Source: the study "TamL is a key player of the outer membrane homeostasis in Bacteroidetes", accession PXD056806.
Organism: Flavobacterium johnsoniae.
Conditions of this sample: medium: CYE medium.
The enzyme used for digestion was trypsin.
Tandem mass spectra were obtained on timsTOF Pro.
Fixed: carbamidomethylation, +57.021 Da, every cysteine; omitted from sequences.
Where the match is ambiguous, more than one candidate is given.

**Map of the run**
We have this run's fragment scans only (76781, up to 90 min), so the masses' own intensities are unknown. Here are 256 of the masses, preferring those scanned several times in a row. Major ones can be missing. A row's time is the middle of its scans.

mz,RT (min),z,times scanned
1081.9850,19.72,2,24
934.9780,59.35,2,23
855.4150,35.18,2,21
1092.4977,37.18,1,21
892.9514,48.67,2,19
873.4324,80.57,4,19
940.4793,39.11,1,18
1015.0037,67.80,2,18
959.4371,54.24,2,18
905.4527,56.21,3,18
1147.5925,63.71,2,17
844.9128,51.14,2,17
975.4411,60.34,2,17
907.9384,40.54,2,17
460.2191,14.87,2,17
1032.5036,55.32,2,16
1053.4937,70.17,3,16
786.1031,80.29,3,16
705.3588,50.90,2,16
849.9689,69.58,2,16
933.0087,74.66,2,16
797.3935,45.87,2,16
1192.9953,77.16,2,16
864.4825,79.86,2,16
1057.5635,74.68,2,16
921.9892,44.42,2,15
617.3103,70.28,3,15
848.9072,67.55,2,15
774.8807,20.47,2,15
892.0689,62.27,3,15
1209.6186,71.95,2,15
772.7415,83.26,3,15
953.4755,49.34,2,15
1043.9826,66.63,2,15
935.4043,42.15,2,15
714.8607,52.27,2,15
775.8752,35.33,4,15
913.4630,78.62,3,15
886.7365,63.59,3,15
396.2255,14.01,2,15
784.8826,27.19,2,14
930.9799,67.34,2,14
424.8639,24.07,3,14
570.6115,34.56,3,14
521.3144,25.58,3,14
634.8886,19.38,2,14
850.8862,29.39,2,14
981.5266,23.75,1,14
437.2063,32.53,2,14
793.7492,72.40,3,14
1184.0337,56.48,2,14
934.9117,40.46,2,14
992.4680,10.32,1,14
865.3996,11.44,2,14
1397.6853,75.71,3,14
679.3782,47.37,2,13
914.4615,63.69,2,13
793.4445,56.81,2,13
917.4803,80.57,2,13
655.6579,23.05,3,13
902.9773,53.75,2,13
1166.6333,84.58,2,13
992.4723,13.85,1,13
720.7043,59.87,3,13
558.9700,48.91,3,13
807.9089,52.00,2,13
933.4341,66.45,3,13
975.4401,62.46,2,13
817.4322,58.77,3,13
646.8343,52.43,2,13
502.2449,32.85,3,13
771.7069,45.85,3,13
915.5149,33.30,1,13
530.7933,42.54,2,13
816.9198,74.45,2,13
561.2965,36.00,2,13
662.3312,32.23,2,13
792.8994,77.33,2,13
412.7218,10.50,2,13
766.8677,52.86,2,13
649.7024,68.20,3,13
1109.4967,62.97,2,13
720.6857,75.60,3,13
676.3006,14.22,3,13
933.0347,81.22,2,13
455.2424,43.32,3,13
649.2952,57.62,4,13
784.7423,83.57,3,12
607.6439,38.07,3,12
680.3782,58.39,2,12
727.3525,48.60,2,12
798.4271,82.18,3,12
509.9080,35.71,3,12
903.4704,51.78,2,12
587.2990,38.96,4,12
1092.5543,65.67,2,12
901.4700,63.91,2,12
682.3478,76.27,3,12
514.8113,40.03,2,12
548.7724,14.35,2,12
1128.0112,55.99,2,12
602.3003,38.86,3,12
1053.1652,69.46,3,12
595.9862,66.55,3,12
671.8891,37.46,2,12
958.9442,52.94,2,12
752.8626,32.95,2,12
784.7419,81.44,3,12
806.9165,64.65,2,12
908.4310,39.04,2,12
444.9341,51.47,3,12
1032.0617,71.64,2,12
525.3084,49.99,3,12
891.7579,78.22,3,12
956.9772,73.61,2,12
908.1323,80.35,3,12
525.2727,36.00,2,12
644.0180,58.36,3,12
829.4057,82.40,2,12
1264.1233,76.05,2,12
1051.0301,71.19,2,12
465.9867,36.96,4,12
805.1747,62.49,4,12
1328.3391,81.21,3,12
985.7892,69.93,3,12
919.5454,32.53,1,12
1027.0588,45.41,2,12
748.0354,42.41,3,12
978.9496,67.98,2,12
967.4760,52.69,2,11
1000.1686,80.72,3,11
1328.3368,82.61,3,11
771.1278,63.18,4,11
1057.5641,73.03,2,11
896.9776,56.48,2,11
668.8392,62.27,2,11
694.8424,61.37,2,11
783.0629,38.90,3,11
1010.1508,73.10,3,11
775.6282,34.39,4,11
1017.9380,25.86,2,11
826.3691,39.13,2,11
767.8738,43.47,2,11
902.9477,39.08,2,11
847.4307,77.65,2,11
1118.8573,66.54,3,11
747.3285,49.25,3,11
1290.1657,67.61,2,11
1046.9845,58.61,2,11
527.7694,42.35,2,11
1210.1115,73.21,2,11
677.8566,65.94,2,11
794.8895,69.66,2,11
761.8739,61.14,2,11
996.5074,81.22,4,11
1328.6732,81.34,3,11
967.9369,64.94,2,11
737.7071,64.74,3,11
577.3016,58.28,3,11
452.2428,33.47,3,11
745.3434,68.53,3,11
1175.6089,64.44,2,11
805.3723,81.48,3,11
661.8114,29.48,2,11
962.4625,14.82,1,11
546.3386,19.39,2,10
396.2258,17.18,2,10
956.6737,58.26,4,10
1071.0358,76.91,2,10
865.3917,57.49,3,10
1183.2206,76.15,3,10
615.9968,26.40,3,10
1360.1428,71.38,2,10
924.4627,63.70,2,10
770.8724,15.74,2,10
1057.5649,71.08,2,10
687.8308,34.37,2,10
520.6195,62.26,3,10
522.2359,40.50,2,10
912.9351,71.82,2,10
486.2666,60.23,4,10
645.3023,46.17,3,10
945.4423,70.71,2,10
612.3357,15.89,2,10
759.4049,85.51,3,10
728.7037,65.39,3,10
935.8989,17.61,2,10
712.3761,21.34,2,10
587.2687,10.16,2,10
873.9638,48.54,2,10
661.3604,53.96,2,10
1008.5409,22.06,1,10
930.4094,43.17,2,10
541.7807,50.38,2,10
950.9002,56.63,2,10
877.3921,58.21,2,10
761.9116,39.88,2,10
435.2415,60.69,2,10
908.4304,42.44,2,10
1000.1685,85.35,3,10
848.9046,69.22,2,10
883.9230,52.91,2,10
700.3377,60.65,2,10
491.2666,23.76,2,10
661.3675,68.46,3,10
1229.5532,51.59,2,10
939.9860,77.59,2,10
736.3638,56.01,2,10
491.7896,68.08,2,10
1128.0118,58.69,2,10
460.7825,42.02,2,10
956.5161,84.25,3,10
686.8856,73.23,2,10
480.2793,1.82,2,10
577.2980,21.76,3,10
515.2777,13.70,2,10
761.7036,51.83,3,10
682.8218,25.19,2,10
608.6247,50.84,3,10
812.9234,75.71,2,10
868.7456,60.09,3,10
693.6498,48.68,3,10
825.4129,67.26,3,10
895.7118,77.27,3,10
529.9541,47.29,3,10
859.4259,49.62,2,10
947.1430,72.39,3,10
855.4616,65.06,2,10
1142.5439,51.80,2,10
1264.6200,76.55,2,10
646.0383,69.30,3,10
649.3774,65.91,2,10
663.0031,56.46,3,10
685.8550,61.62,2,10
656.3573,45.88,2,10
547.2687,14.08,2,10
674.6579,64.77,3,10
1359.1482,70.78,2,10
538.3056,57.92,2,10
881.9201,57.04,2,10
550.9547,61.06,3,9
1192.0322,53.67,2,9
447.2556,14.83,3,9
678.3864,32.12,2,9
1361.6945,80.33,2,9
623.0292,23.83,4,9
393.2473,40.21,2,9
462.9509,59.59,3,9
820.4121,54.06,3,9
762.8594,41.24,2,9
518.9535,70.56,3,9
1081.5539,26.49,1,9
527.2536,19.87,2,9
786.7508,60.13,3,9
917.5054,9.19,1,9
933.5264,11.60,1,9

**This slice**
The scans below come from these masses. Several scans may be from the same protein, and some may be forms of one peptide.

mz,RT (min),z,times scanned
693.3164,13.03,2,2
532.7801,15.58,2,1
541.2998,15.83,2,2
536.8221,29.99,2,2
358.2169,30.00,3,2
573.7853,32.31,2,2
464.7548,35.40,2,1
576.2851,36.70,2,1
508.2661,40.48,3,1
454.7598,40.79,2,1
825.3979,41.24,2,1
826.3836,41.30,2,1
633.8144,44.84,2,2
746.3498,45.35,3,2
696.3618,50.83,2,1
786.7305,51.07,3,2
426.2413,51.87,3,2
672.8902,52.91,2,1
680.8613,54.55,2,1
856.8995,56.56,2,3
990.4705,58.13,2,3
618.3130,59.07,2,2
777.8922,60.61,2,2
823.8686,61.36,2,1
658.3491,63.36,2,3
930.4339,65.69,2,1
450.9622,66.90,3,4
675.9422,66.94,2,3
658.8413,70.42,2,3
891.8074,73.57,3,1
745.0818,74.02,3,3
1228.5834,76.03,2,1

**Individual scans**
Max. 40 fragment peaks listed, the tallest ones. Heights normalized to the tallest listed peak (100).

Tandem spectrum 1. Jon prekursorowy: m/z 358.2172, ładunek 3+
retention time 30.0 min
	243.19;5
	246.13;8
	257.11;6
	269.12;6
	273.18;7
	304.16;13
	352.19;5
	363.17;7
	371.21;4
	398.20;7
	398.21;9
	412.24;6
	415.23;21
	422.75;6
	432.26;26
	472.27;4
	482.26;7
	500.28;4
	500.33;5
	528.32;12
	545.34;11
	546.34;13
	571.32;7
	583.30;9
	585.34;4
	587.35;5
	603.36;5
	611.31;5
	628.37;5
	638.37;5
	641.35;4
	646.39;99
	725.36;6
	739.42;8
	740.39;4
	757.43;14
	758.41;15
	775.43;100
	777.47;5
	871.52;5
Marked peaks: 304.16 y2 +ER, 432.26 y3 +K, 545.34 y4 +I, 273.18 y4^2, 646.39 y5 +T, 775.43 y6 +E, 415.23 y3-NH3, 528.32 y4-NH3, 628.37 y5-H2O, 757.43 y6-H2O, 758.41 y6-NH3
Matches:
- LAIETIKER 99%
Protein: Type 2A encapsulin shell protein SrpI-like domain-containing protein (SAMN05444388_102184, A0A1M5IPY1)

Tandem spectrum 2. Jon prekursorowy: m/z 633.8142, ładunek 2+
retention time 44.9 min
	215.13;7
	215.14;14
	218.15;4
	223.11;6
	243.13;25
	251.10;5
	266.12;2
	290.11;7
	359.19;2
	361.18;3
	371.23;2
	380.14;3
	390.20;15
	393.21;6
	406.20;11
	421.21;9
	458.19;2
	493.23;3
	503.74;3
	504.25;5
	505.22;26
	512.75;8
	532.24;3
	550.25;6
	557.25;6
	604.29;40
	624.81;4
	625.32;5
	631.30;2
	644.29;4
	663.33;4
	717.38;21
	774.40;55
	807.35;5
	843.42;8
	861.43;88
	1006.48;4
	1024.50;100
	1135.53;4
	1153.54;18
Marked peaks: 218.15 y2 +AK, 390.20 y4 +GD, 505.22 y5 +D, 604.29 y6 +V, 717.38 y7 +L, 359.19 y7^2, 774.40 y8 +G, 861.43 y9 +S, 1024.50 y10 +Y, 512.75 y10^2, 1153.54 y11 +E, 243.13 b2 +LE, 406.20 b3 +Y, 493.23 b4 +S, 550.25 b5 +G, 663.33 b6 +L, 843.42 y9-H2O, 1006.48 y10-H2O, 503.74 y10-H2O^2, 1135.53 y11-H2O, 532.24 b5-H2O, 215.14 a2, 624.81 precursor-H2O^2, 223.11 internal YS-CO, 251.10 internal YS, 380.14 internal EYS, 421.21 internal YSGL, 625.32 precursor-H2O^2+i
Matches:
- LEYSGLVDGDAK 99%
Protein: Outer membrane protein beta-barrel domain-containing protein (Fjoh_2314, A5FHH3)

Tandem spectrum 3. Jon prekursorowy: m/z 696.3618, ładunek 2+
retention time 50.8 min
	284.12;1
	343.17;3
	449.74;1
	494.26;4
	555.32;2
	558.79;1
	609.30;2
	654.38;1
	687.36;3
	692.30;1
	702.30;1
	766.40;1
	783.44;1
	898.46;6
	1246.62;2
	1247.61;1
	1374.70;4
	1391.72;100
Marked peaks: 494.26 y4, 609.30 y5 +D, 343.17 b3 +RAD, 555.32 b5 +VL, 783.44 b7 +VE, 898.46 b8 +D, 449.74 b8^2, 558.79 b10^2 +FA, 766.40 b7-NH3, 687.36 precursor-H2O^2, 1391.72 precursor
Matches:
- RADVLVEDFAEK 90%
Protein: Glycine--tRNA ligase (glyQS, A0A1M5RV21)

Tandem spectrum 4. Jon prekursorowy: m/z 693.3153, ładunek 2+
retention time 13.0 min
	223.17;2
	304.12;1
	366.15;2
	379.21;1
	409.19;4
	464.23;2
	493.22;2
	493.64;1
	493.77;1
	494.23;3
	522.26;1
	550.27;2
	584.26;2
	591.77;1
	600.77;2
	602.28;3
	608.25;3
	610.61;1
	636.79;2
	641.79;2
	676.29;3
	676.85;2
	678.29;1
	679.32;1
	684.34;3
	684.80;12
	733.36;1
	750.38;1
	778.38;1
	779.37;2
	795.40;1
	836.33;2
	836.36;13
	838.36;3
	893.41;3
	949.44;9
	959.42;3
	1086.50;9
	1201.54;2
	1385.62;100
Marked peaks: 493.22 y4, 608.25 y5 +D, 836.36 y7 +EV, 949.44 y8 +I, 1086.50 y9 +H, 600.77 y10^2 +N, 550.27 b5, 679.32 b6 +E, 778.38 b7 +V, 893.41 b8 +D, 591.77 y10-H2O^2, 684.80 precursor-NH3^2, 1385.62 precursor
Matches:
- NANHIEVDCSAR 99%
Protein: Type 2A encapsulin shell protein SrpI-like domain-containing protein (SAMN05444388_102184, A0A1M5IPY1)

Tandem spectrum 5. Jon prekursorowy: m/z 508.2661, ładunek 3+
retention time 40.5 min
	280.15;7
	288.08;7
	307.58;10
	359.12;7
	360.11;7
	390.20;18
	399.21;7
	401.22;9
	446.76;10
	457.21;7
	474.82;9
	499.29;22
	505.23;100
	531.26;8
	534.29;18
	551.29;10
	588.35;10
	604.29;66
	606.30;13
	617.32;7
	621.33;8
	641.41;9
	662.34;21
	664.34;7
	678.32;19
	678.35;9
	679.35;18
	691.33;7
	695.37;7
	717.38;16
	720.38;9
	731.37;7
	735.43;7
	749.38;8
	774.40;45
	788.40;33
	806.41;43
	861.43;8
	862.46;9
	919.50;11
Against scan 2, the neutral mass is about 256.16 Da heavier. Recurring here: scan 2's y4, y5, y6, y7, y8 and y9. Shifted by that mass: scan 2's b2 to 499.29 (b5 here), b4 to 749.38 (b7 here), b5 to 806.41 (b8 here), b6 to 919.50 (b9 here).
Marked peaks: 390.20 y4, 505.23 y5 +D, 604.29 y6 +V, 717.38 y7 +L, 774.40 y8 +G, 861.43 y9 +S, 499.29 b5, 749.38 b7 +YS, 806.41 b8 +G, 919.50 b9 +L, 731.37 b7-H2O, 788.40 b8-H2O, 288.08 internal DGD, 359.12 internal DGDA, 534.29 internal KLEY
Matches:
- GAKLEYSGLVDGDAK 99%
Protein: Outer membrane protein beta-barrel domain-containing protein (Fjoh_2314, A5FHH3)

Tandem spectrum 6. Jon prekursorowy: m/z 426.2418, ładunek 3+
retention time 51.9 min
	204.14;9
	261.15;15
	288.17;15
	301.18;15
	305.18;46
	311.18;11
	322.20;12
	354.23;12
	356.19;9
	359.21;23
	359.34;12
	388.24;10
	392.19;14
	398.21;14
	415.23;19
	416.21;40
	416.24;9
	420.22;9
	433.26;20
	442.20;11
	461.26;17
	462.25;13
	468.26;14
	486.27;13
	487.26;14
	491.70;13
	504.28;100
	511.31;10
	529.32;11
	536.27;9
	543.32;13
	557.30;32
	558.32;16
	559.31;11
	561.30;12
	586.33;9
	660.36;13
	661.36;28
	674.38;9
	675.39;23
Marked peaks: 204.14 y2 +GK, 305.18 y3 +T, 504.28 y5 +AQ, 674.38 y7 +GI, 359.21 b3 +MKV, 660.36 b6 +PFG, 415.23 y4-H2O, 416.21 y4-NH3, 486.27 y5-H2O, 487.26 y5-NH3, 557.30 b11-NH3^2
Matches:
- MKVPFGIAQTGK 99%
Protein: Glycine--tRNA ligase (glyQS, A0A1M5RV21)

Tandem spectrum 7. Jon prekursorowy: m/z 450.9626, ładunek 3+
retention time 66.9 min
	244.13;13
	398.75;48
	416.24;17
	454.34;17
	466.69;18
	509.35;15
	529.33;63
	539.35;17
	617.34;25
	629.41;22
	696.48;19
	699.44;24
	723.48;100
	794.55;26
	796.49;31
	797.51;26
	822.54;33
Marked peaks: 529.33 y5, 699.44 y7 +AV, 796.49 y8 +P, 398.75 y8^2, 723.48 b7, 822.54 b8 +V, 794.55 a8, 454.34 internal VLKL
Matches:
- TVLKLPAVLAPTK 90%
Protein: Glycine--tRNA ligase (glyQS, A0A1M5RV21)

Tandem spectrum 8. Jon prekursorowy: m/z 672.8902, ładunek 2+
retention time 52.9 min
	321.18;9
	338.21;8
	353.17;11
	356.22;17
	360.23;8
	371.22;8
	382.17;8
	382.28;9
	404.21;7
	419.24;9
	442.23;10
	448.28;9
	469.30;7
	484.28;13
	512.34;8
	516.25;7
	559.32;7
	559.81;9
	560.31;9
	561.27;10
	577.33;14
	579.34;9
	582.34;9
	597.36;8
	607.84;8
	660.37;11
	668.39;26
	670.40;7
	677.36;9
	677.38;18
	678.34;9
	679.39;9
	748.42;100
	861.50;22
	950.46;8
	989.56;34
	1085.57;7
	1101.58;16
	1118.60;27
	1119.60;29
Marked peaks: 448.28 y4, 677.38 y6 +TQ, 748.42 y7 +A, 861.50 y8 +I, 989.56 y9 +Q, 1118.60 y10 +E, 559.81 y10^2, 356.22 b3 +ILE, 484.28 b4 +Q, 597.36 b5 +I, 668.39 b6 +A, 1085.57 b10, 559.32 y5-NH3, 1101.58 y10-NH3, 607.84 y11-NH3^2, 338.21 b3-H2O, 1119.60 y10+i
Matches:
- ILEQIATQTSLK 99%
Protein: 1-(5-phosphoribosyl)-5-[(5-phosphoribosylamino)methylideneamino] imidazole-4-carboxamide isomerase (hisA, A5FFX7)

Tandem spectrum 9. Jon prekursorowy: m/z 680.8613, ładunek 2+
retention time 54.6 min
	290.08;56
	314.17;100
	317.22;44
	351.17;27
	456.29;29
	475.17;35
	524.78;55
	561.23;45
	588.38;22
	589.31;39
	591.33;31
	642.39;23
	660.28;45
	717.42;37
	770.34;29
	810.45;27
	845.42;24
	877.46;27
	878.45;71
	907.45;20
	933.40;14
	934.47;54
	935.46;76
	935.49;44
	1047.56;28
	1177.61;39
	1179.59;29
Marked peaks: 317.22 y3 +IGK, 588.38 y6 +GTI, 717.42 y7 +E, 877.46 y8 +C, 934.47 y9 +G, 1047.56 y10 +L, 314.17 b3 +LAE
Matches:
- LAELGCEGTIIGK 99%
Protein: 1-(5-phosphoribosyl)-5-[(5-phosphoribosylamino)methylideneamino] imidazole-4-carboxamide isomerase (hisA, A5FFX7)

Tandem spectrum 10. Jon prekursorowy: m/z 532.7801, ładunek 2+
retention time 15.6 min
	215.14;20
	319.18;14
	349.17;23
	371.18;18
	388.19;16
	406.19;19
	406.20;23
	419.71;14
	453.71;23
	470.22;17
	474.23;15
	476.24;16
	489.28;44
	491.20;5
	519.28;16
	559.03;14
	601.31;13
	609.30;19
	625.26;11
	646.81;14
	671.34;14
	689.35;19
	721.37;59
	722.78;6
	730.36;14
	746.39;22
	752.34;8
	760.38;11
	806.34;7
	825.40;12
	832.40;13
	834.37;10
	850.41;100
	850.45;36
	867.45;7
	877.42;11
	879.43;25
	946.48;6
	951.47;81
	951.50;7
Marked peaks: 349.17 y3 +SDK, 406.19 y4 +G, 519.28 y5 +I, 721.37 y7 +TT, 850.41 y8 +E, 951.47 y9 +T, 476.24 y9^2, 215.14 b2 +IT, 832.40 y8-H2O
Matches:
- ITETTIGSDK 99%
Protein: Hypothetical lipoprotein (Fjoh_3418, A5FEE4)

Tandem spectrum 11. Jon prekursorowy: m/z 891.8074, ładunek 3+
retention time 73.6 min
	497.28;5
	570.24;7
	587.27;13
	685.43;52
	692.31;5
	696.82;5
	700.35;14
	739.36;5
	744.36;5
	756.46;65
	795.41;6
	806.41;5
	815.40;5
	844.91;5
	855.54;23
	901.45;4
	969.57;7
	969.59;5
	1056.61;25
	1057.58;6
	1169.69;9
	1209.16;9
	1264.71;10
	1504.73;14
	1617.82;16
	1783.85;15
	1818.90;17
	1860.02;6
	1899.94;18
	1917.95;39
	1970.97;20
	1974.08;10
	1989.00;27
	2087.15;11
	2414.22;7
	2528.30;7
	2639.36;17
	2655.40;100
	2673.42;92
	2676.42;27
Marked peaks: 685.43 y6, 756.46 y7 +A, 855.54 y8 +V, 969.57 y9 +N, 1056.61 y10 +S, 1169.69 y11 +L, 1860.02 y17, 1974.08 y18 +N, 2087.15 y19 +I, 587.27 b5, 700.35 b6 +I, 1504.73 b13, 1617.82 b14 +L, 1818.90 b16 +SN, 1917.95 b17 +V, 1989.00 b18 +A, 2414.22 b22, 2528.30 y23-NH3, 570.24 b5-NH3, 744.36 b13-NH3^2, 1899.94 b17-H2O, 1970.97 b18-H2O, 2673.42 precursor
Matches:
- QESELINNKDYGLLSNVAPSQIIK 90%
Protein: Type 2A encapsulin shell protein SrpI-like domain-containing protein (SAMN05444388_102184, A0A1M5IPY1)

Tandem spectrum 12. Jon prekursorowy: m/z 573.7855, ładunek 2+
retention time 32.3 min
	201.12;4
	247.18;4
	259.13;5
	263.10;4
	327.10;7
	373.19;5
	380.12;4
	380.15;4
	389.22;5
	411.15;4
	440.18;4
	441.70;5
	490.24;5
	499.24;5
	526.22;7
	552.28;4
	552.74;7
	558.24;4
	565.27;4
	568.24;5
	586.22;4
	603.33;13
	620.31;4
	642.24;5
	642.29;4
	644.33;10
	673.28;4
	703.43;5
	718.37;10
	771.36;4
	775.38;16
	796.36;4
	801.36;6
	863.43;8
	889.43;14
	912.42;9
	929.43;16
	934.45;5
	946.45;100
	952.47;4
Marked peaks: 603.33 y5, 718.37 y6 +D, 775.38 y7 +G, 889.43 y8 +N, 946.45 y9 +G, 201.12 b2 +SL, 929.43 y9-NH3, 526.22 b6-H2O, 565.27 precursor-NH3^2
Matches:
- SLGNGDLEDVK 99%
Protein: Glycine--tRNA ligase (glyQS, A0A1M5RV21)

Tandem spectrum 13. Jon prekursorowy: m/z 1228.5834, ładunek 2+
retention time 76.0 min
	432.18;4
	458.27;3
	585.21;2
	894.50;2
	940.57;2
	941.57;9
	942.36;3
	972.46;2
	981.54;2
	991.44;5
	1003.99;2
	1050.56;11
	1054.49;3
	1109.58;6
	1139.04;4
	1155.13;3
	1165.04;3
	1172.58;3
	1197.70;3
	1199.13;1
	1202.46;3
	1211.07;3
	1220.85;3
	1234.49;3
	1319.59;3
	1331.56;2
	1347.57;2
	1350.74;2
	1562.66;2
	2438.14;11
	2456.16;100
Marked peaks: 894.50 y8, 981.54 y9 +S, 1109.58 y10 +Q, 1350.74 y12 +QI, 1234.49 b11, 1347.57 b12 +I, 1562.66 b14 +QS, 585.21 b6-H2O, 1319.59 a12, 2456.16 precursor
Matches:
- N[Deamidated]GTDVDQNNFQIQSGSFETLIK 30%
- NGTDVDQN[Deamidated]NFQIQSGSFETLIK 10%
- NGTDVDQNN[Deamidated]FQIQSGSFETLIK 5%
- NGTDVDQ[Deamidated]NNFQIQSGSFETLIK 5%
- another sequence or form 50%
Localization is not certain.
Protein: LysR family transcriptional regulator, hydrogen peroxide-inducible genes activator (SAMN05444388_102323, A0A1M5J0J2), if the peptide is right

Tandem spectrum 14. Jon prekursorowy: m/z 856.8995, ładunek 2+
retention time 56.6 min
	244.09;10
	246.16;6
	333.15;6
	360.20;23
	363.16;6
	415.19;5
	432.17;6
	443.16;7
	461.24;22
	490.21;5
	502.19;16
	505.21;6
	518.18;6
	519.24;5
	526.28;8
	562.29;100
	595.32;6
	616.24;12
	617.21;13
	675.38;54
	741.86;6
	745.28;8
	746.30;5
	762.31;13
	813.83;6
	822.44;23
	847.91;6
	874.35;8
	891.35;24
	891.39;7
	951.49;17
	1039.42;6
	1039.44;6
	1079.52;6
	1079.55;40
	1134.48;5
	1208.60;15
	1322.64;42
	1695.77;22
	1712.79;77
Marked peaks: 246.16 y2 +AR, 360.20 y3 +N, 461.24 y4 +T, 562.29 y5 +T, 675.38 y6 +I, 822.44 y7 +F, 951.49 y8 +E, 1079.55 y9 +Q, 1208.60 y10 +E, 1322.64 y11 +N, 244.09 b3 +GDA, 505.21 b5 +FN, 762.31 b7 +EQ, 891.35 b8 +E, 616.24 b6-H2O, 617.21 b6-NH3, 745.28 b7-NH3, 1134.48 b10-NH3, 847.91 precursor-H2O^2, 1712.79 precursor
Matches:
- GDAFNEQEFITTNAR 99%
Protein: Glycine--tRNA ligase (glyQS, A0A1M5RV21)

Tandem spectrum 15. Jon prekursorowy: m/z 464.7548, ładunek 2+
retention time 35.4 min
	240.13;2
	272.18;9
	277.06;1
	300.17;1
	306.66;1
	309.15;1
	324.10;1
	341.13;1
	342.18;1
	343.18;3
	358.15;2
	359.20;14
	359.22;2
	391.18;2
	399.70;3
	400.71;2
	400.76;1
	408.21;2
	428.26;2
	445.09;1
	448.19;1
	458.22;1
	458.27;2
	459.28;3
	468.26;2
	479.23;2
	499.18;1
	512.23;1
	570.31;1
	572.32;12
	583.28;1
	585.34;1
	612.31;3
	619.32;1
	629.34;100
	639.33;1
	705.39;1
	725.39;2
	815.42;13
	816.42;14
Marked peaks: 359.20 y3 +PSR, 458.27 y4 +V, 572.32 y5 +N, 629.34 y6 +G, 815.42 y7 +W, 408.21 y7^2, 300.17 b2 +LW, 570.31 b5 +GNV, 612.31 y6-NH3, 306.66 y6-NH3^2, 399.70 y7-NH3^2, 272.18 a2, 358.15 internal WGN
Matches:
- LWGNVPSR 98%
Protein: Lipoprotein (SAMN05444388_105202, A0A1M5P1G2)

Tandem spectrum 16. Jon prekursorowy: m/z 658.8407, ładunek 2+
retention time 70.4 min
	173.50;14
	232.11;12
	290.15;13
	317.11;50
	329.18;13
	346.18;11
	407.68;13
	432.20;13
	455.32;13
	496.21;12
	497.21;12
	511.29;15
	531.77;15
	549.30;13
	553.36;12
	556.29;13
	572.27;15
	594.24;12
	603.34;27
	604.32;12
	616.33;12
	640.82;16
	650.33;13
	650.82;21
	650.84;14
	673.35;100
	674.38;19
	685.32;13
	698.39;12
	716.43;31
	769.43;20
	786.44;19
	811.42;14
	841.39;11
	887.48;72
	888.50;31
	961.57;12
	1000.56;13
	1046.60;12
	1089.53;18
Marked peaks: 673.35 y5, 786.44 y6 +L, 887.48 y7 +T, 1000.56 y8 +L, 317.11 b3 +NSN[Deamidated], 549.30 y9-H2O^2, 650.33 precursor-NH3^2
Matches:
- NSN[Deamidated]LTLYLSYK 25%
- N[Deamidated]SNLTLYLSYK 25%
- another sequence or form 50%
Localization is not certain.
Protein: Outer membrane protein beta-barrel domain-containing protein (Fjoh_2314, A5FHH3), if the peptide is right

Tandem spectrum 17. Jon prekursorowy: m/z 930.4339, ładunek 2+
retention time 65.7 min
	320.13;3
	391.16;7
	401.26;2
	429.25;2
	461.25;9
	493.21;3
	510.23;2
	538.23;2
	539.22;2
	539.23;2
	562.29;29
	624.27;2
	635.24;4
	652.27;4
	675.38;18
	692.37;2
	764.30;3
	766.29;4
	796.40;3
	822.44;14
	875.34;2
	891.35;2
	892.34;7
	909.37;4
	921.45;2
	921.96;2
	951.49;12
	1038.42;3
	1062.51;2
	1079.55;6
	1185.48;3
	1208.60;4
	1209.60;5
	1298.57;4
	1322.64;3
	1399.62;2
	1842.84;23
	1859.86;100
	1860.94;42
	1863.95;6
Compared with scan 14, this peptide measures about 147.07 Da heavier. Shared peaks include scan 14's y4, y5, y6, y7, y8, y9, y10 and y11. Moved by the same mass: that scan's b3 to 391.16 (b4 here), b5 to 652.27 (b6 here), b7 to 909.37 (b8 here), b8 to 1038.42 (b9 here).
Marked peaks: 461.25 y4, 562.29 y5 +T, 675.38 y6 +I, 822.44 y7 +F, 951.49 y8 +E, 1079.55 y9 +Q, 1208.60 y10 +E, 1322.64 y11 +N, 320.13 b3 +FGD, 391.16 b4 +A, 538.23 b5 +F, 652.27 b6 +N, 909.37 b8 +EQ, 1038.42 b9 +E, 1185.48 b10 +F, 1298.57 b11 +I, 1399.62 b12 +T, 1062.51 y9-NH3, 635.24 b6-NH3, 764.30 b7-NH3, 891.35 b8-H2O, 892.34 b8-NH3, 510.23 a5, 624.27 a6, 1859.86 precursor, 1209.60 y10+i
Matches:
- FGDAFNEQEFITTNAR 99%
Protein: Glycine--tRNA ligase (glyQS, A0A1M5RV21)

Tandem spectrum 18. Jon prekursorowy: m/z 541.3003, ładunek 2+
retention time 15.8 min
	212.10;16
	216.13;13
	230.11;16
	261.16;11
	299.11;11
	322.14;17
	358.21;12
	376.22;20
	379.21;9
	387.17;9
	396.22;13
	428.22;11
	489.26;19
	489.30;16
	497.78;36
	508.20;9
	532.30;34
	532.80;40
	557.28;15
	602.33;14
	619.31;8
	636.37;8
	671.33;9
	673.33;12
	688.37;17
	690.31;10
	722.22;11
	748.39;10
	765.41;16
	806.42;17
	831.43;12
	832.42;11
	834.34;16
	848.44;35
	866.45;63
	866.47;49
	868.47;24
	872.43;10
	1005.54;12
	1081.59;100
Marked peaks: 376.22 y3 +TQK, 489.30 y4 +L, 636.37 y5 +F, 765.41 y6 +E, 866.45 y7 +T, 497.78 y8^2 +K, 216.13 b2 +SK, 358.21 y3-H2O, 748.39 y6-NH3, 848.44 y7-H2O, 489.26 y8-NH3^2, 428.22 b4-H2O, 688.37 b6-H2O, 532.30 precursor-H2O^2, 532.80 precursor-H2O^2+i
Matches:
- SKTEFLTQK 99%
Protein: Hypothetical lipoprotein (Fjoh_3418, A5FEE4)

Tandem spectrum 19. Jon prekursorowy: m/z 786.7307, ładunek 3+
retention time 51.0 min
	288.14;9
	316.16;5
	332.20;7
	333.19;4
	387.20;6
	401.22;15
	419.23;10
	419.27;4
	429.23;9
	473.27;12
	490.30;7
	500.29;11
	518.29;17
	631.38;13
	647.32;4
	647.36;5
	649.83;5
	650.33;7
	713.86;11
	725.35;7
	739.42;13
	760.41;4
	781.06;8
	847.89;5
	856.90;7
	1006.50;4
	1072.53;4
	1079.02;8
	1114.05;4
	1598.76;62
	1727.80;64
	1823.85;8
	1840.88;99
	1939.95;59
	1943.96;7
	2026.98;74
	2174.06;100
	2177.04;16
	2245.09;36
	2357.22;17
Marked peaks: 739.42 y6, 649.83 y11^2, 713.86 y12^2 +Q, 1598.76 y14 +GD, 1727.80 y15 +E, 1840.88 y16 +I, 1939.95 y17 +V, 2026.98 y18 +S, 2174.06 y19 +F, 725.35 y19^3, 2245.09 y20 +A, 332.20 b3 +IAF, 419.23 b4 +S, 518.29 b5 +V, 631.38 b6 +I, 1823.85 y16-NH3, 1079.02 y19-NH3^2, 1114.05 y20-H2O^2, 401.22 b4-H2O, 500.29 b5-H2O, 490.30 a5, 781.06 precursor-NH3^3, 429.23 internal SVIE
Matches:
- IAFSVIEGDQQTTNDADRIHK 99%
Protein: Hydrogenase accessory protein HypB (Fjoh_3904, A5FD02)

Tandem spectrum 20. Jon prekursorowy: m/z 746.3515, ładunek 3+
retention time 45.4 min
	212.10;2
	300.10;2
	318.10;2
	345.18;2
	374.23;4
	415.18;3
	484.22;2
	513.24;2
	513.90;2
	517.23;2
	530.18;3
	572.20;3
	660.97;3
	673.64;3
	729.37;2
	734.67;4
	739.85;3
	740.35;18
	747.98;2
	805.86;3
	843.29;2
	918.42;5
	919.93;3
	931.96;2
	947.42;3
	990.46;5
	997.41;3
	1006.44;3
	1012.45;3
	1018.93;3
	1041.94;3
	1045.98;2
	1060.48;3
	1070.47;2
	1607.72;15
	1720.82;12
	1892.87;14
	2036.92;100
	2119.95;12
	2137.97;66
Marked peaks: 374.23 y3 +LNK, 739.85 y12^2, 1607.72 y13 +E, 1720.82 y14 +I, 918.42 y15^2 +D, 1892.87 y16 +G, 990.46 y17^2 +S, 2036.92 y18 +G, 2137.97 y19 +T, 345.18 b4, 517.23 b6 +GD, 1045.98 b19^2, 2119.95 y19-H2O, 1060.48 y19-H2O^2, 740.35 precursor-H2O^3, 415.18 internal GDIE
Matches:
- VTGSGDIEFNEDVNRDDLNK 99%
Protein: Outer membrane protein beta-barrel domain-containing protein (Fjoh_2314, A5FHH3)

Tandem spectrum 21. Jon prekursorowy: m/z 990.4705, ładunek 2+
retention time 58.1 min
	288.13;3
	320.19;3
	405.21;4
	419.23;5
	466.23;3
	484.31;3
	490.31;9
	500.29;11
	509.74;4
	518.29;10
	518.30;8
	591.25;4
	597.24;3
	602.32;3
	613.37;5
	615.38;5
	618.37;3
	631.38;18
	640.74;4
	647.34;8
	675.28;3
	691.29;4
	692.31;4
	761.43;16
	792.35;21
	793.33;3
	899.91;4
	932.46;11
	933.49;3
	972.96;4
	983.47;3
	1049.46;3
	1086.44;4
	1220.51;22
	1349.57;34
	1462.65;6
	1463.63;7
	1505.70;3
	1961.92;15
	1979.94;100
Compared with scan 19, the neutral mass is about 378.24 Da lighter. Shared peaks include scan 19's b4, b5 and b6. Shifted by that mass: that scan's y14 to 1220.51 (y11 here), y15 to 1349.57 (y12 here), y16 to 1462.65 (y13 here).
Marked peaks: 691.29 y6, 792.35 y7 +T, 1220.51 y11, 1349.57 y12 +E, 675.28 y12^2, 1462.65 y13 +I, 419.23 b4, 518.29 b5 +V, 631.38 b6 +I, 932.46 b9 +EGD, 500.29 b5-H2O, 613.37 b6-H2O, 1979.94 precursor, 405.21 internal AFSV
Matches:
- IAFSVIEGDQQTTNDADR 90%
Protein: Hydrogenase accessory protein HypB (Fjoh_3904, A5FD02)

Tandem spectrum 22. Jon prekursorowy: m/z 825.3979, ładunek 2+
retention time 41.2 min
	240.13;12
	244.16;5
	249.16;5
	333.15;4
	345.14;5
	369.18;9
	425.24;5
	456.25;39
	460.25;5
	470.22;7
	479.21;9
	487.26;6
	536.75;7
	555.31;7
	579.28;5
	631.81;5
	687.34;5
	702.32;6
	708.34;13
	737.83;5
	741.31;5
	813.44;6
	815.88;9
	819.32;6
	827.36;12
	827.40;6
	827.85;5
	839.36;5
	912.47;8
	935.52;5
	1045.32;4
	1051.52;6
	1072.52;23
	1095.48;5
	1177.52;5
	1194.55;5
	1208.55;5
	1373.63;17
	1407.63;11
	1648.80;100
Marked peaks: 244.16 y2 +PK, 456.25 y4 +PD, 555.31 y5 +V, 912.47 y8 +TQQ, 1072.52 y9 +C, 536.75 y9^2, 1373.63 y12 +SDV, 479.21 b4, 839.36 b7 +VCT, 1095.48 b9 +QQ, 1194.55 b10 +V, 1177.52 b10-NH3, 249.16 a2
Matches:
- YLSDVCTQQVPDPK 99%
Protein: Hypothetical lipoprotein (Fjoh_3418, A5FEE4)

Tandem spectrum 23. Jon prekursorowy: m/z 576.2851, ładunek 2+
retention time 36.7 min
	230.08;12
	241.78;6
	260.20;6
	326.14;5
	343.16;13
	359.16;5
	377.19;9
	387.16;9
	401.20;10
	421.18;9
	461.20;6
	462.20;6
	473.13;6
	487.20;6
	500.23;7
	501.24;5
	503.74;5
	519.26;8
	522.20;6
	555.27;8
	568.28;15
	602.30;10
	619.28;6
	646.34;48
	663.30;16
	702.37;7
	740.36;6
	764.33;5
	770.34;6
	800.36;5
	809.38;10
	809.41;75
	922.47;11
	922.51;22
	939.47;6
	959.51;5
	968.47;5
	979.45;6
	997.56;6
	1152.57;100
Marked peaks: none
Matches: unknown

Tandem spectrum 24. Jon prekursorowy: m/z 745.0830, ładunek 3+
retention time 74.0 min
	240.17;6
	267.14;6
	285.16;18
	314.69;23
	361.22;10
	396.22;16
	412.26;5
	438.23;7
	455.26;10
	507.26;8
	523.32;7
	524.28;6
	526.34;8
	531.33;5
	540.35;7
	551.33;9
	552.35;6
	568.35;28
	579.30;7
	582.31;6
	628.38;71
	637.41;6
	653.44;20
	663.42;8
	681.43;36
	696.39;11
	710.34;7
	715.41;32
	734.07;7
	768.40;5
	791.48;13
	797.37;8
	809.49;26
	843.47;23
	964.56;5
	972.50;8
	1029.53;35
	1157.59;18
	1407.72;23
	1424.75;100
Marked peaks: 361.22 y3 +SVR, 531.33 y5 +GL, 628.38 y6 +P, 314.69 y6^2, 715.41 y7 +S, 843.47 y8 +Q, 972.50 y9 +E, 1029.53 y10 +G, 1157.59 y11 +Q, 579.30 y11^2, 1424.75 y14 +PGL, 285.16 b3 +QGV, 455.26 b5 +IG, 568.35 b6 +L, 681.43 b7 +I, 809.49 b8 +Q, 1407.72 y14-NH3, 768.40 y15-NH3^2, 267.14 b3-H2O, 438.23 b5-NH3, 551.33 b6-NH3, 663.42 b7-H2O, 791.48 b8-H2O, 540.35 a6, 653.44 a7, 396.22 internal IQPG, 412.26 internal GLIQ
Matches:
- QGVIGLIQPGLQGEQSPGLSVR 99%
Protein: Type 2A encapsulin shell protein SrpI-like domain-containing protein (SAMN05444388_102184, A0A1M5IPY1)

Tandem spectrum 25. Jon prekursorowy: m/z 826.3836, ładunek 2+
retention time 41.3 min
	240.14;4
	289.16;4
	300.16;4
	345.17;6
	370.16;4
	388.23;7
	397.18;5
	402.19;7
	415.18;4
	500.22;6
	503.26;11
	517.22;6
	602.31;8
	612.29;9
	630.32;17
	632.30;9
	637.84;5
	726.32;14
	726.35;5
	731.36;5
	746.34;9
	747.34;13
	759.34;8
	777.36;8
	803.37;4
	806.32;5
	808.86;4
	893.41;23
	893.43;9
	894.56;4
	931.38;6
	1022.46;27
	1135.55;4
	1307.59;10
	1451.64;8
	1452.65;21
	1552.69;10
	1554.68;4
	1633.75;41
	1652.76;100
Compared with scan 20, this peptide measures about 585.28 Da lighter. Shared peaks include scan 20's b4 and b6. Shifted by that mass: that scan's y13 to 1022.46 (y8 here), y14 to 1135.55 (y9 here), y16 to 1307.59 (y11 here), y18 to 1451.64 (y13 here), y19 to 1552.69 (y14 here).
Marked peaks: 289.16 y2 +NR, 388.23 y3 +V, 503.26 y4 +D, 632.30 y5 +E, 746.34 y6 +N, 893.41 y7 +F, 1022.46 y8 +E, 1135.55 y9 +I, 1307.59 y11 +GD, 1451.64 y13 +GS, 726.32 y13^2, 1552.69 y14 +T, 345.17 b4, 402.19 b5 +G, 517.22 b6 +D, 630.32 b7 +I, 759.34 b8 +E, 240.14 b3-H2O, 612.29 b7-H2O, 602.31 a7, 731.36 a8, 415.18 internal GDIE
Matches:
- VTGSGDIEFNEDVNR 99%
Protein: Outer membrane protein beta-barrel domain-containing protein (Fjoh_2314, A5FHH3)

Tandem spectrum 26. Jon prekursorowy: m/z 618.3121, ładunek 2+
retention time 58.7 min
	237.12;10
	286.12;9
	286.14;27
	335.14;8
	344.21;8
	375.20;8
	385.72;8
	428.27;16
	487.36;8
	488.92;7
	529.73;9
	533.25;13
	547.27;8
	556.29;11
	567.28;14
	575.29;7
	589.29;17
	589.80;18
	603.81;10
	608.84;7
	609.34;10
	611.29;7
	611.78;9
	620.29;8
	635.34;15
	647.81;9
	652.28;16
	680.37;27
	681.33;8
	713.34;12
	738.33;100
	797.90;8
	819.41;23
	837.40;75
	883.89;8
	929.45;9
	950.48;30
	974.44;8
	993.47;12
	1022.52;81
Marked peaks: 738.33 y6, 837.40 y7 +V, 950.48 y8 +L, 286.14 b3 +ADV
Matches:
- ADVLVEDFAEK 90%
Protein: Glycine--tRNA ligase (glyQS, A0A1M5RV21)

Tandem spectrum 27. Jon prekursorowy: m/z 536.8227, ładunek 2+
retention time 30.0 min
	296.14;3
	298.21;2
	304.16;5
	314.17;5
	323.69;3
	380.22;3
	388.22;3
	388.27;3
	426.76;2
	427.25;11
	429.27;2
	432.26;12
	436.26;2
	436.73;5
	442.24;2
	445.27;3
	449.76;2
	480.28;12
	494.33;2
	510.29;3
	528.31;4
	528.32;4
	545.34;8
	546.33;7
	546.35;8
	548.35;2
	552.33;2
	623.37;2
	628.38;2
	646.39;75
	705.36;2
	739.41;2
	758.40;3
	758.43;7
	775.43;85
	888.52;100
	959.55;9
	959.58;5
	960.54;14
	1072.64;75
Same neutral mass as scan 1, at another charge and at about the same time. Recurring here: that scan's y2, y3, y4, y5 and y6.
Marked peaks: 304.16 y2 +ER, 432.26 y3 +K, 545.34 y4 +I, 646.39 y5 +T, 323.69 y5^2, 775.43 y6 +E, 388.22 y6^2, 888.52 y7 +I, 959.55 y8 +A, 480.28 y8^2, 298.21 b3 +LAI, 427.25 b4 +E, 528.31 b5 +T, 449.76 b8^2 +IKE, 528.32 y4-NH3, 628.38 y5-H2O, 758.40 y6-NH3, 510.29 b5-H2O, 623.37 b6-H2O, 1072.64 precursor
Matches:
- LAIETIKER 99%
Protein: Type 2A encapsulin shell protein SrpI-like domain-containing protein (SAMN05444388_102184, A0A1M5IPY1)

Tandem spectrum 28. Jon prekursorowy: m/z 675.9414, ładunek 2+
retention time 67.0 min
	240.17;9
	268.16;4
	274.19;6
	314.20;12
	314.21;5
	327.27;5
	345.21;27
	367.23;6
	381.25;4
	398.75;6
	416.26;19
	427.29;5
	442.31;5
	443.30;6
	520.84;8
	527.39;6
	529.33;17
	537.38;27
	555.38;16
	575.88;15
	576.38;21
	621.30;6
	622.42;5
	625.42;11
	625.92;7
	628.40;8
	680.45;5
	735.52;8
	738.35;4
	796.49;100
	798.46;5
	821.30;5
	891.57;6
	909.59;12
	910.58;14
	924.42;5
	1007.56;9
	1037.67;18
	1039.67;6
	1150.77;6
Same neutral mass as scan 7, at another charge and at about the same time. Recurring here: that scan's y5, y8 and y8^2.
Marked peaks: 345.21 y3 +PTK, 416.26 y4 +A, 529.33 y5 +L, 628.40 y6 +V, 796.49 y8 +PA, 398.75 y8^2, 909.59 y9 +L, 1037.67 y10 +K, 1150.77 y11 +L, 575.88 y11^2, 625.42 y12^2 +V, 314.20 b3 +TVL, 442.31 b4 +K, 555.38 b5 +L, 891.57 y9-H2O, 537.38 b5-H2O, 527.39 a5, 381.25 internal LPAV, 576.38 y11^2+i, 910.58 y9+i
Matches:
- TVLKLPAVLAPTK 99%
Protein: Glycine--tRNA ligase (glyQS, A0A1M5RV21)

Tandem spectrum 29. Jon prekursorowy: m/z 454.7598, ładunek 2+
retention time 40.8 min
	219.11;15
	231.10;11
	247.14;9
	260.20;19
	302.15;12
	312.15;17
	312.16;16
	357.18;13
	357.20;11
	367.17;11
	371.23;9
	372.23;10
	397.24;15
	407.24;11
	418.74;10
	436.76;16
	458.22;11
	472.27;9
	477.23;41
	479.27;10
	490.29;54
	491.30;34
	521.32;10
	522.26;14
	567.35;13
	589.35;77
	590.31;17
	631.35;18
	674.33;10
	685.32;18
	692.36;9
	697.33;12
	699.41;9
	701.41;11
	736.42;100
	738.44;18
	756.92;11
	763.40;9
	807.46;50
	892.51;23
Marked peaks: 260.20 y2 +IK, 490.29 y4 +TE, 589.35 y5 +V, 736.42 y6 +F, 807.46 y7 +A, 371.23 y3-H2O, 302.15 b3-H2O, 219.11 internal AF, 231.10 internal TE, 477.23 internal FVTE
Matches:
- TAFVTEIK 99%
Protein: Hypothetical lipoprotein (Fjoh_3418, A5FEE4)

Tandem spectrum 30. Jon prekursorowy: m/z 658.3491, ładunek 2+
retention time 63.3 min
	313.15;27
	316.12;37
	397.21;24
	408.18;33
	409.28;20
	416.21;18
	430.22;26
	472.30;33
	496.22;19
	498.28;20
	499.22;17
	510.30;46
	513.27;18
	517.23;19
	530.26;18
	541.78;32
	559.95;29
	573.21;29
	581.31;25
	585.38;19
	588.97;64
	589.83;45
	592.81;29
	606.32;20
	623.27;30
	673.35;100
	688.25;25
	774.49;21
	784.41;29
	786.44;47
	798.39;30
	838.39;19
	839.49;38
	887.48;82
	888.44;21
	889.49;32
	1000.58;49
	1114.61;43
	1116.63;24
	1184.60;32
Marked peaks: 397.21 y3 +SYK, 510.30 y4 +L, 673.35 y5 +Y, 786.44 y6 +L, 887.48 y7 +T, 1000.58 y8 +L, 1114.61 y9 +N, 316.12 b3 +NSN, 530.26 b5 +LT, 1184.60 y10-NH3, 592.81 y10-NH3^2
Matches:
- NSNLTLYLSYK 99%
Protein: Outer membrane protein beta-barrel domain-containing protein (Fjoh_2314, A5FHH3)

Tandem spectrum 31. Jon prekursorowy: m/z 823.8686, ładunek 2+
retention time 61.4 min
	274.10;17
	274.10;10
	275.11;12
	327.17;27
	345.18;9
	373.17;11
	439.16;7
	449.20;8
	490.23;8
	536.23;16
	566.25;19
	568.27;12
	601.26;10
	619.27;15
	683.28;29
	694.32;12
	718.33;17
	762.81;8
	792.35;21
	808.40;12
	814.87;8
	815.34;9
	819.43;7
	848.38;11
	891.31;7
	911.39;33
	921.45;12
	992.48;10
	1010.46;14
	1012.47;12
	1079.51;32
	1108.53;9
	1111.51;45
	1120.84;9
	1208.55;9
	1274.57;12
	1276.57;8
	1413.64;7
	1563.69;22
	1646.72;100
Marked peaks: 683.28 y6, 911.39 y8 +EV, 1010.46 y9 +V, 1111.51 y10 +T, 1274.57 y11 +Y, 274.10 b3 +ESG, 373.17 b4 +V, 536.23 b5 +Y, 1413.64 y13-NH3, 619.27 b6-H2O, 718.33 b7-H2O, 1208.55 b11-H2O, 345.18 a4, 814.87 precursor-H2O^2
Matches:
- ESGVYTVEVDFGGCK 99%
Protein: SprC (sprC, A1E5U3)

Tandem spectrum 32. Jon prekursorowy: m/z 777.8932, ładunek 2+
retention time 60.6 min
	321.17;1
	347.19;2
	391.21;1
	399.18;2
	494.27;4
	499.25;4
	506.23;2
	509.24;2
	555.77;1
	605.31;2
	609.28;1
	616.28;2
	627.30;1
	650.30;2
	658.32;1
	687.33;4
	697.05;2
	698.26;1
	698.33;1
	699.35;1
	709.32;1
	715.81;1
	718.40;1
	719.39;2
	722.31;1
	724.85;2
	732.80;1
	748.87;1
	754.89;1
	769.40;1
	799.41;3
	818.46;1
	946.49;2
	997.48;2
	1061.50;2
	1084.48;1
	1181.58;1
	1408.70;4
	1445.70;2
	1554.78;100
Against scan 3, the neutral mass is about 163.06 Da heavier. The peaks in common include that scan's y4. Shifted by that mass: scan 3's b3 to 506.23 (b4 here), b5 to 718.40 (b6 here), b7 to 946.49 (b8 here).
Marked peaks: 347.19 y3 +AEK, 494.27 y4 +F, 609.28 y5 +D, 391.21 b3 +YRA, 506.23 b4 +D, 605.31 b5 +V, 718.40 b6 +L, 946.49 b8 +VE, 1408.70 b12, 769.40 precursor-NH3^2, 1554.78 precursor
Matches:
- YRADVLVEDFAEK 90%
Protein: Glycine--tRNA ligase (glyQS, A0A1M5RV21)

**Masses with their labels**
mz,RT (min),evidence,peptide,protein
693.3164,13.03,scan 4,NANHIEVDCSAR,Type 2A encapsulin shell protein SrpI-like domain-containing protein (A0A1M5IPY1)
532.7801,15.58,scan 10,ITETTIGSDK,Hypothetical lipoprotein (A5FEE4)
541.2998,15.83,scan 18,SKTEFLTQK,Hypothetical lipoprotein (A5FEE4)
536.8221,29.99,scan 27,LAIETIKER,Type 2A encapsulin shell protein SrpI-like domain-containing protein (A0A1M5IPY1)
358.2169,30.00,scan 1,LAIETIKER,Type 2A encapsulin shell protein SrpI-like domain-containing protein (A0A1M5IPY1)
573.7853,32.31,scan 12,SLGNGDLEDVK,glyQS
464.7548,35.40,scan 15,LWGNVPSR,Lipoprotein (A0A1M5P1G2)
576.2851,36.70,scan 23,unlabelled,-
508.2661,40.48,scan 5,GAKLEYSGLVDGDAK,Outer membrane protein beta-barrel domain-containing protein (A5FHH3)
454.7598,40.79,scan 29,TAFVTEIK,Hypothetical lipoprotein (A5FEE4)
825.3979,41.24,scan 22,YLSDVCTQQVPDPK,Hypothetical lipoprotein (A5FEE4)
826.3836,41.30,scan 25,VTGSGDIEFNEDVNR,Outer membrane protein beta-barrel domain-containing protein (A5FHH3)
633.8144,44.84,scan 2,LEYSGLVDGDAK,Outer membrane protein beta-barrel domain-containing protein (A5FHH3)
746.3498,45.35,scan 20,VTGSGDIEFNEDVNRDDLNK,Outer membrane protein beta-barrel domain-containing protein (A5FHH3)
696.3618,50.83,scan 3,RADVLVEDFAEK,glyQS
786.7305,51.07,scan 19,IAFSVIEGDQQTTNDADRIHK,Hydrogenase accessory protein HypB (A5FD02)
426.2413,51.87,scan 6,MKVPFGIAQTGK,glyQS
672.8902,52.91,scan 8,ILEQIATQTSLK,hisA
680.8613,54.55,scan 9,LAELGCEGTIIGK,hisA
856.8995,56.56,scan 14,GDAFNEQEFITTNAR,glyQS
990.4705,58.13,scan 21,IAFSVIEGDQQTTNDADR,Hydrogenase accessory protein HypB (A5FD02)
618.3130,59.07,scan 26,ADVLVEDFAEK,glyQS
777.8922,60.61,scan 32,YRADVLVEDFAEK,glyQS
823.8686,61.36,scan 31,ESGVYTVEVDFGGCK,sprC
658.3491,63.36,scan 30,NSNLTLYLSYK,Outer membrane protein beta-barrel domain-containing protein (A5FHH3)
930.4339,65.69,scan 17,FGDAFNEQEFITTNAR,glyQS
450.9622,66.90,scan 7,TVLKLPAVLAPTK,glyQS
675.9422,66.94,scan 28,TVLKLPAVLAPTK,glyQS
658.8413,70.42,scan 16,NSN[Deamidated]LTLYLSYK (only a guess),"Outer membrane protein beta-barrel domain-containing protein (A5FHH3), if the peptide is right"
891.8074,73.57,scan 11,QESELINNKDYGLLSNVAPSQIIK,Type 2A encapsulin shell protein SrpI-like domain-containing protein (A0A1M5IPY1)
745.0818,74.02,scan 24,QGVIGLIQPGLQGEQSPGLSVR,Type 2A encapsulin shell protein SrpI-like domain-containing protein (A0A1M5IPY1)
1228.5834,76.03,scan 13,N[Deamidated]GTDVDQNNFQIQSGSFETLIK (only a guess),"LysR family transcriptional regulator, hydrogen peroxide-inducible genes activator (A0A1M5J0J2), if the peptide is right"

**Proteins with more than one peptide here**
- Scans 1, 4, 11, 24 and 27: 4 peptides of Type 2A encapsulin shell protein SrpI-like domain-containing protein (SAMN05444388_102184, A0A1M5IPY1). These scans cover residues 58-69, 120-152 and 241-262 of its 306 residues.
- Scans 2, 5, 20, 25 and 30: 5 peptides of Outer membrane protein beta-barrel domain-containing protein (Fjoh_2314, A5FHH3). These scans cover residues 86-100, 136-155 and 202-212 of its 214 residues. Scan 16 may belong here too.
- Scans 3, 6, 7, 12, 14, 17, 26, 28 and 32: 8 peptides of Glycine--tRNA ligase (glyQS, A0A1M5RV21). These scans cover residues 100-112, 128-143, 161-171, 236-247 and 401-413 of its 513 residues.
- Scans 8 and 9: 2 peptides of 1-(5-phosphoribosyl)-5-[(5-phosphoribosylamino)methylideneamino] imidazole-4-carboxamide isomerase (hisA, A5FFX7). These scans cover residues 65-76 and 210-222 of its 240 residues.
- Scans 10, 18, 22 and 29: 4 peptides of Hypothetical lipoprotein (Fjoh_3418, A5FEE4). These scans cover residues 37-44, 73-82, 90-103 and 124-132 of its 136 residues.
- Scans 19 and 21: 2 peptides of Hydrogenase accessory protein HypB (Fjoh_3904, A5FD02). These scans cover residues 126-146 of its 284 residues.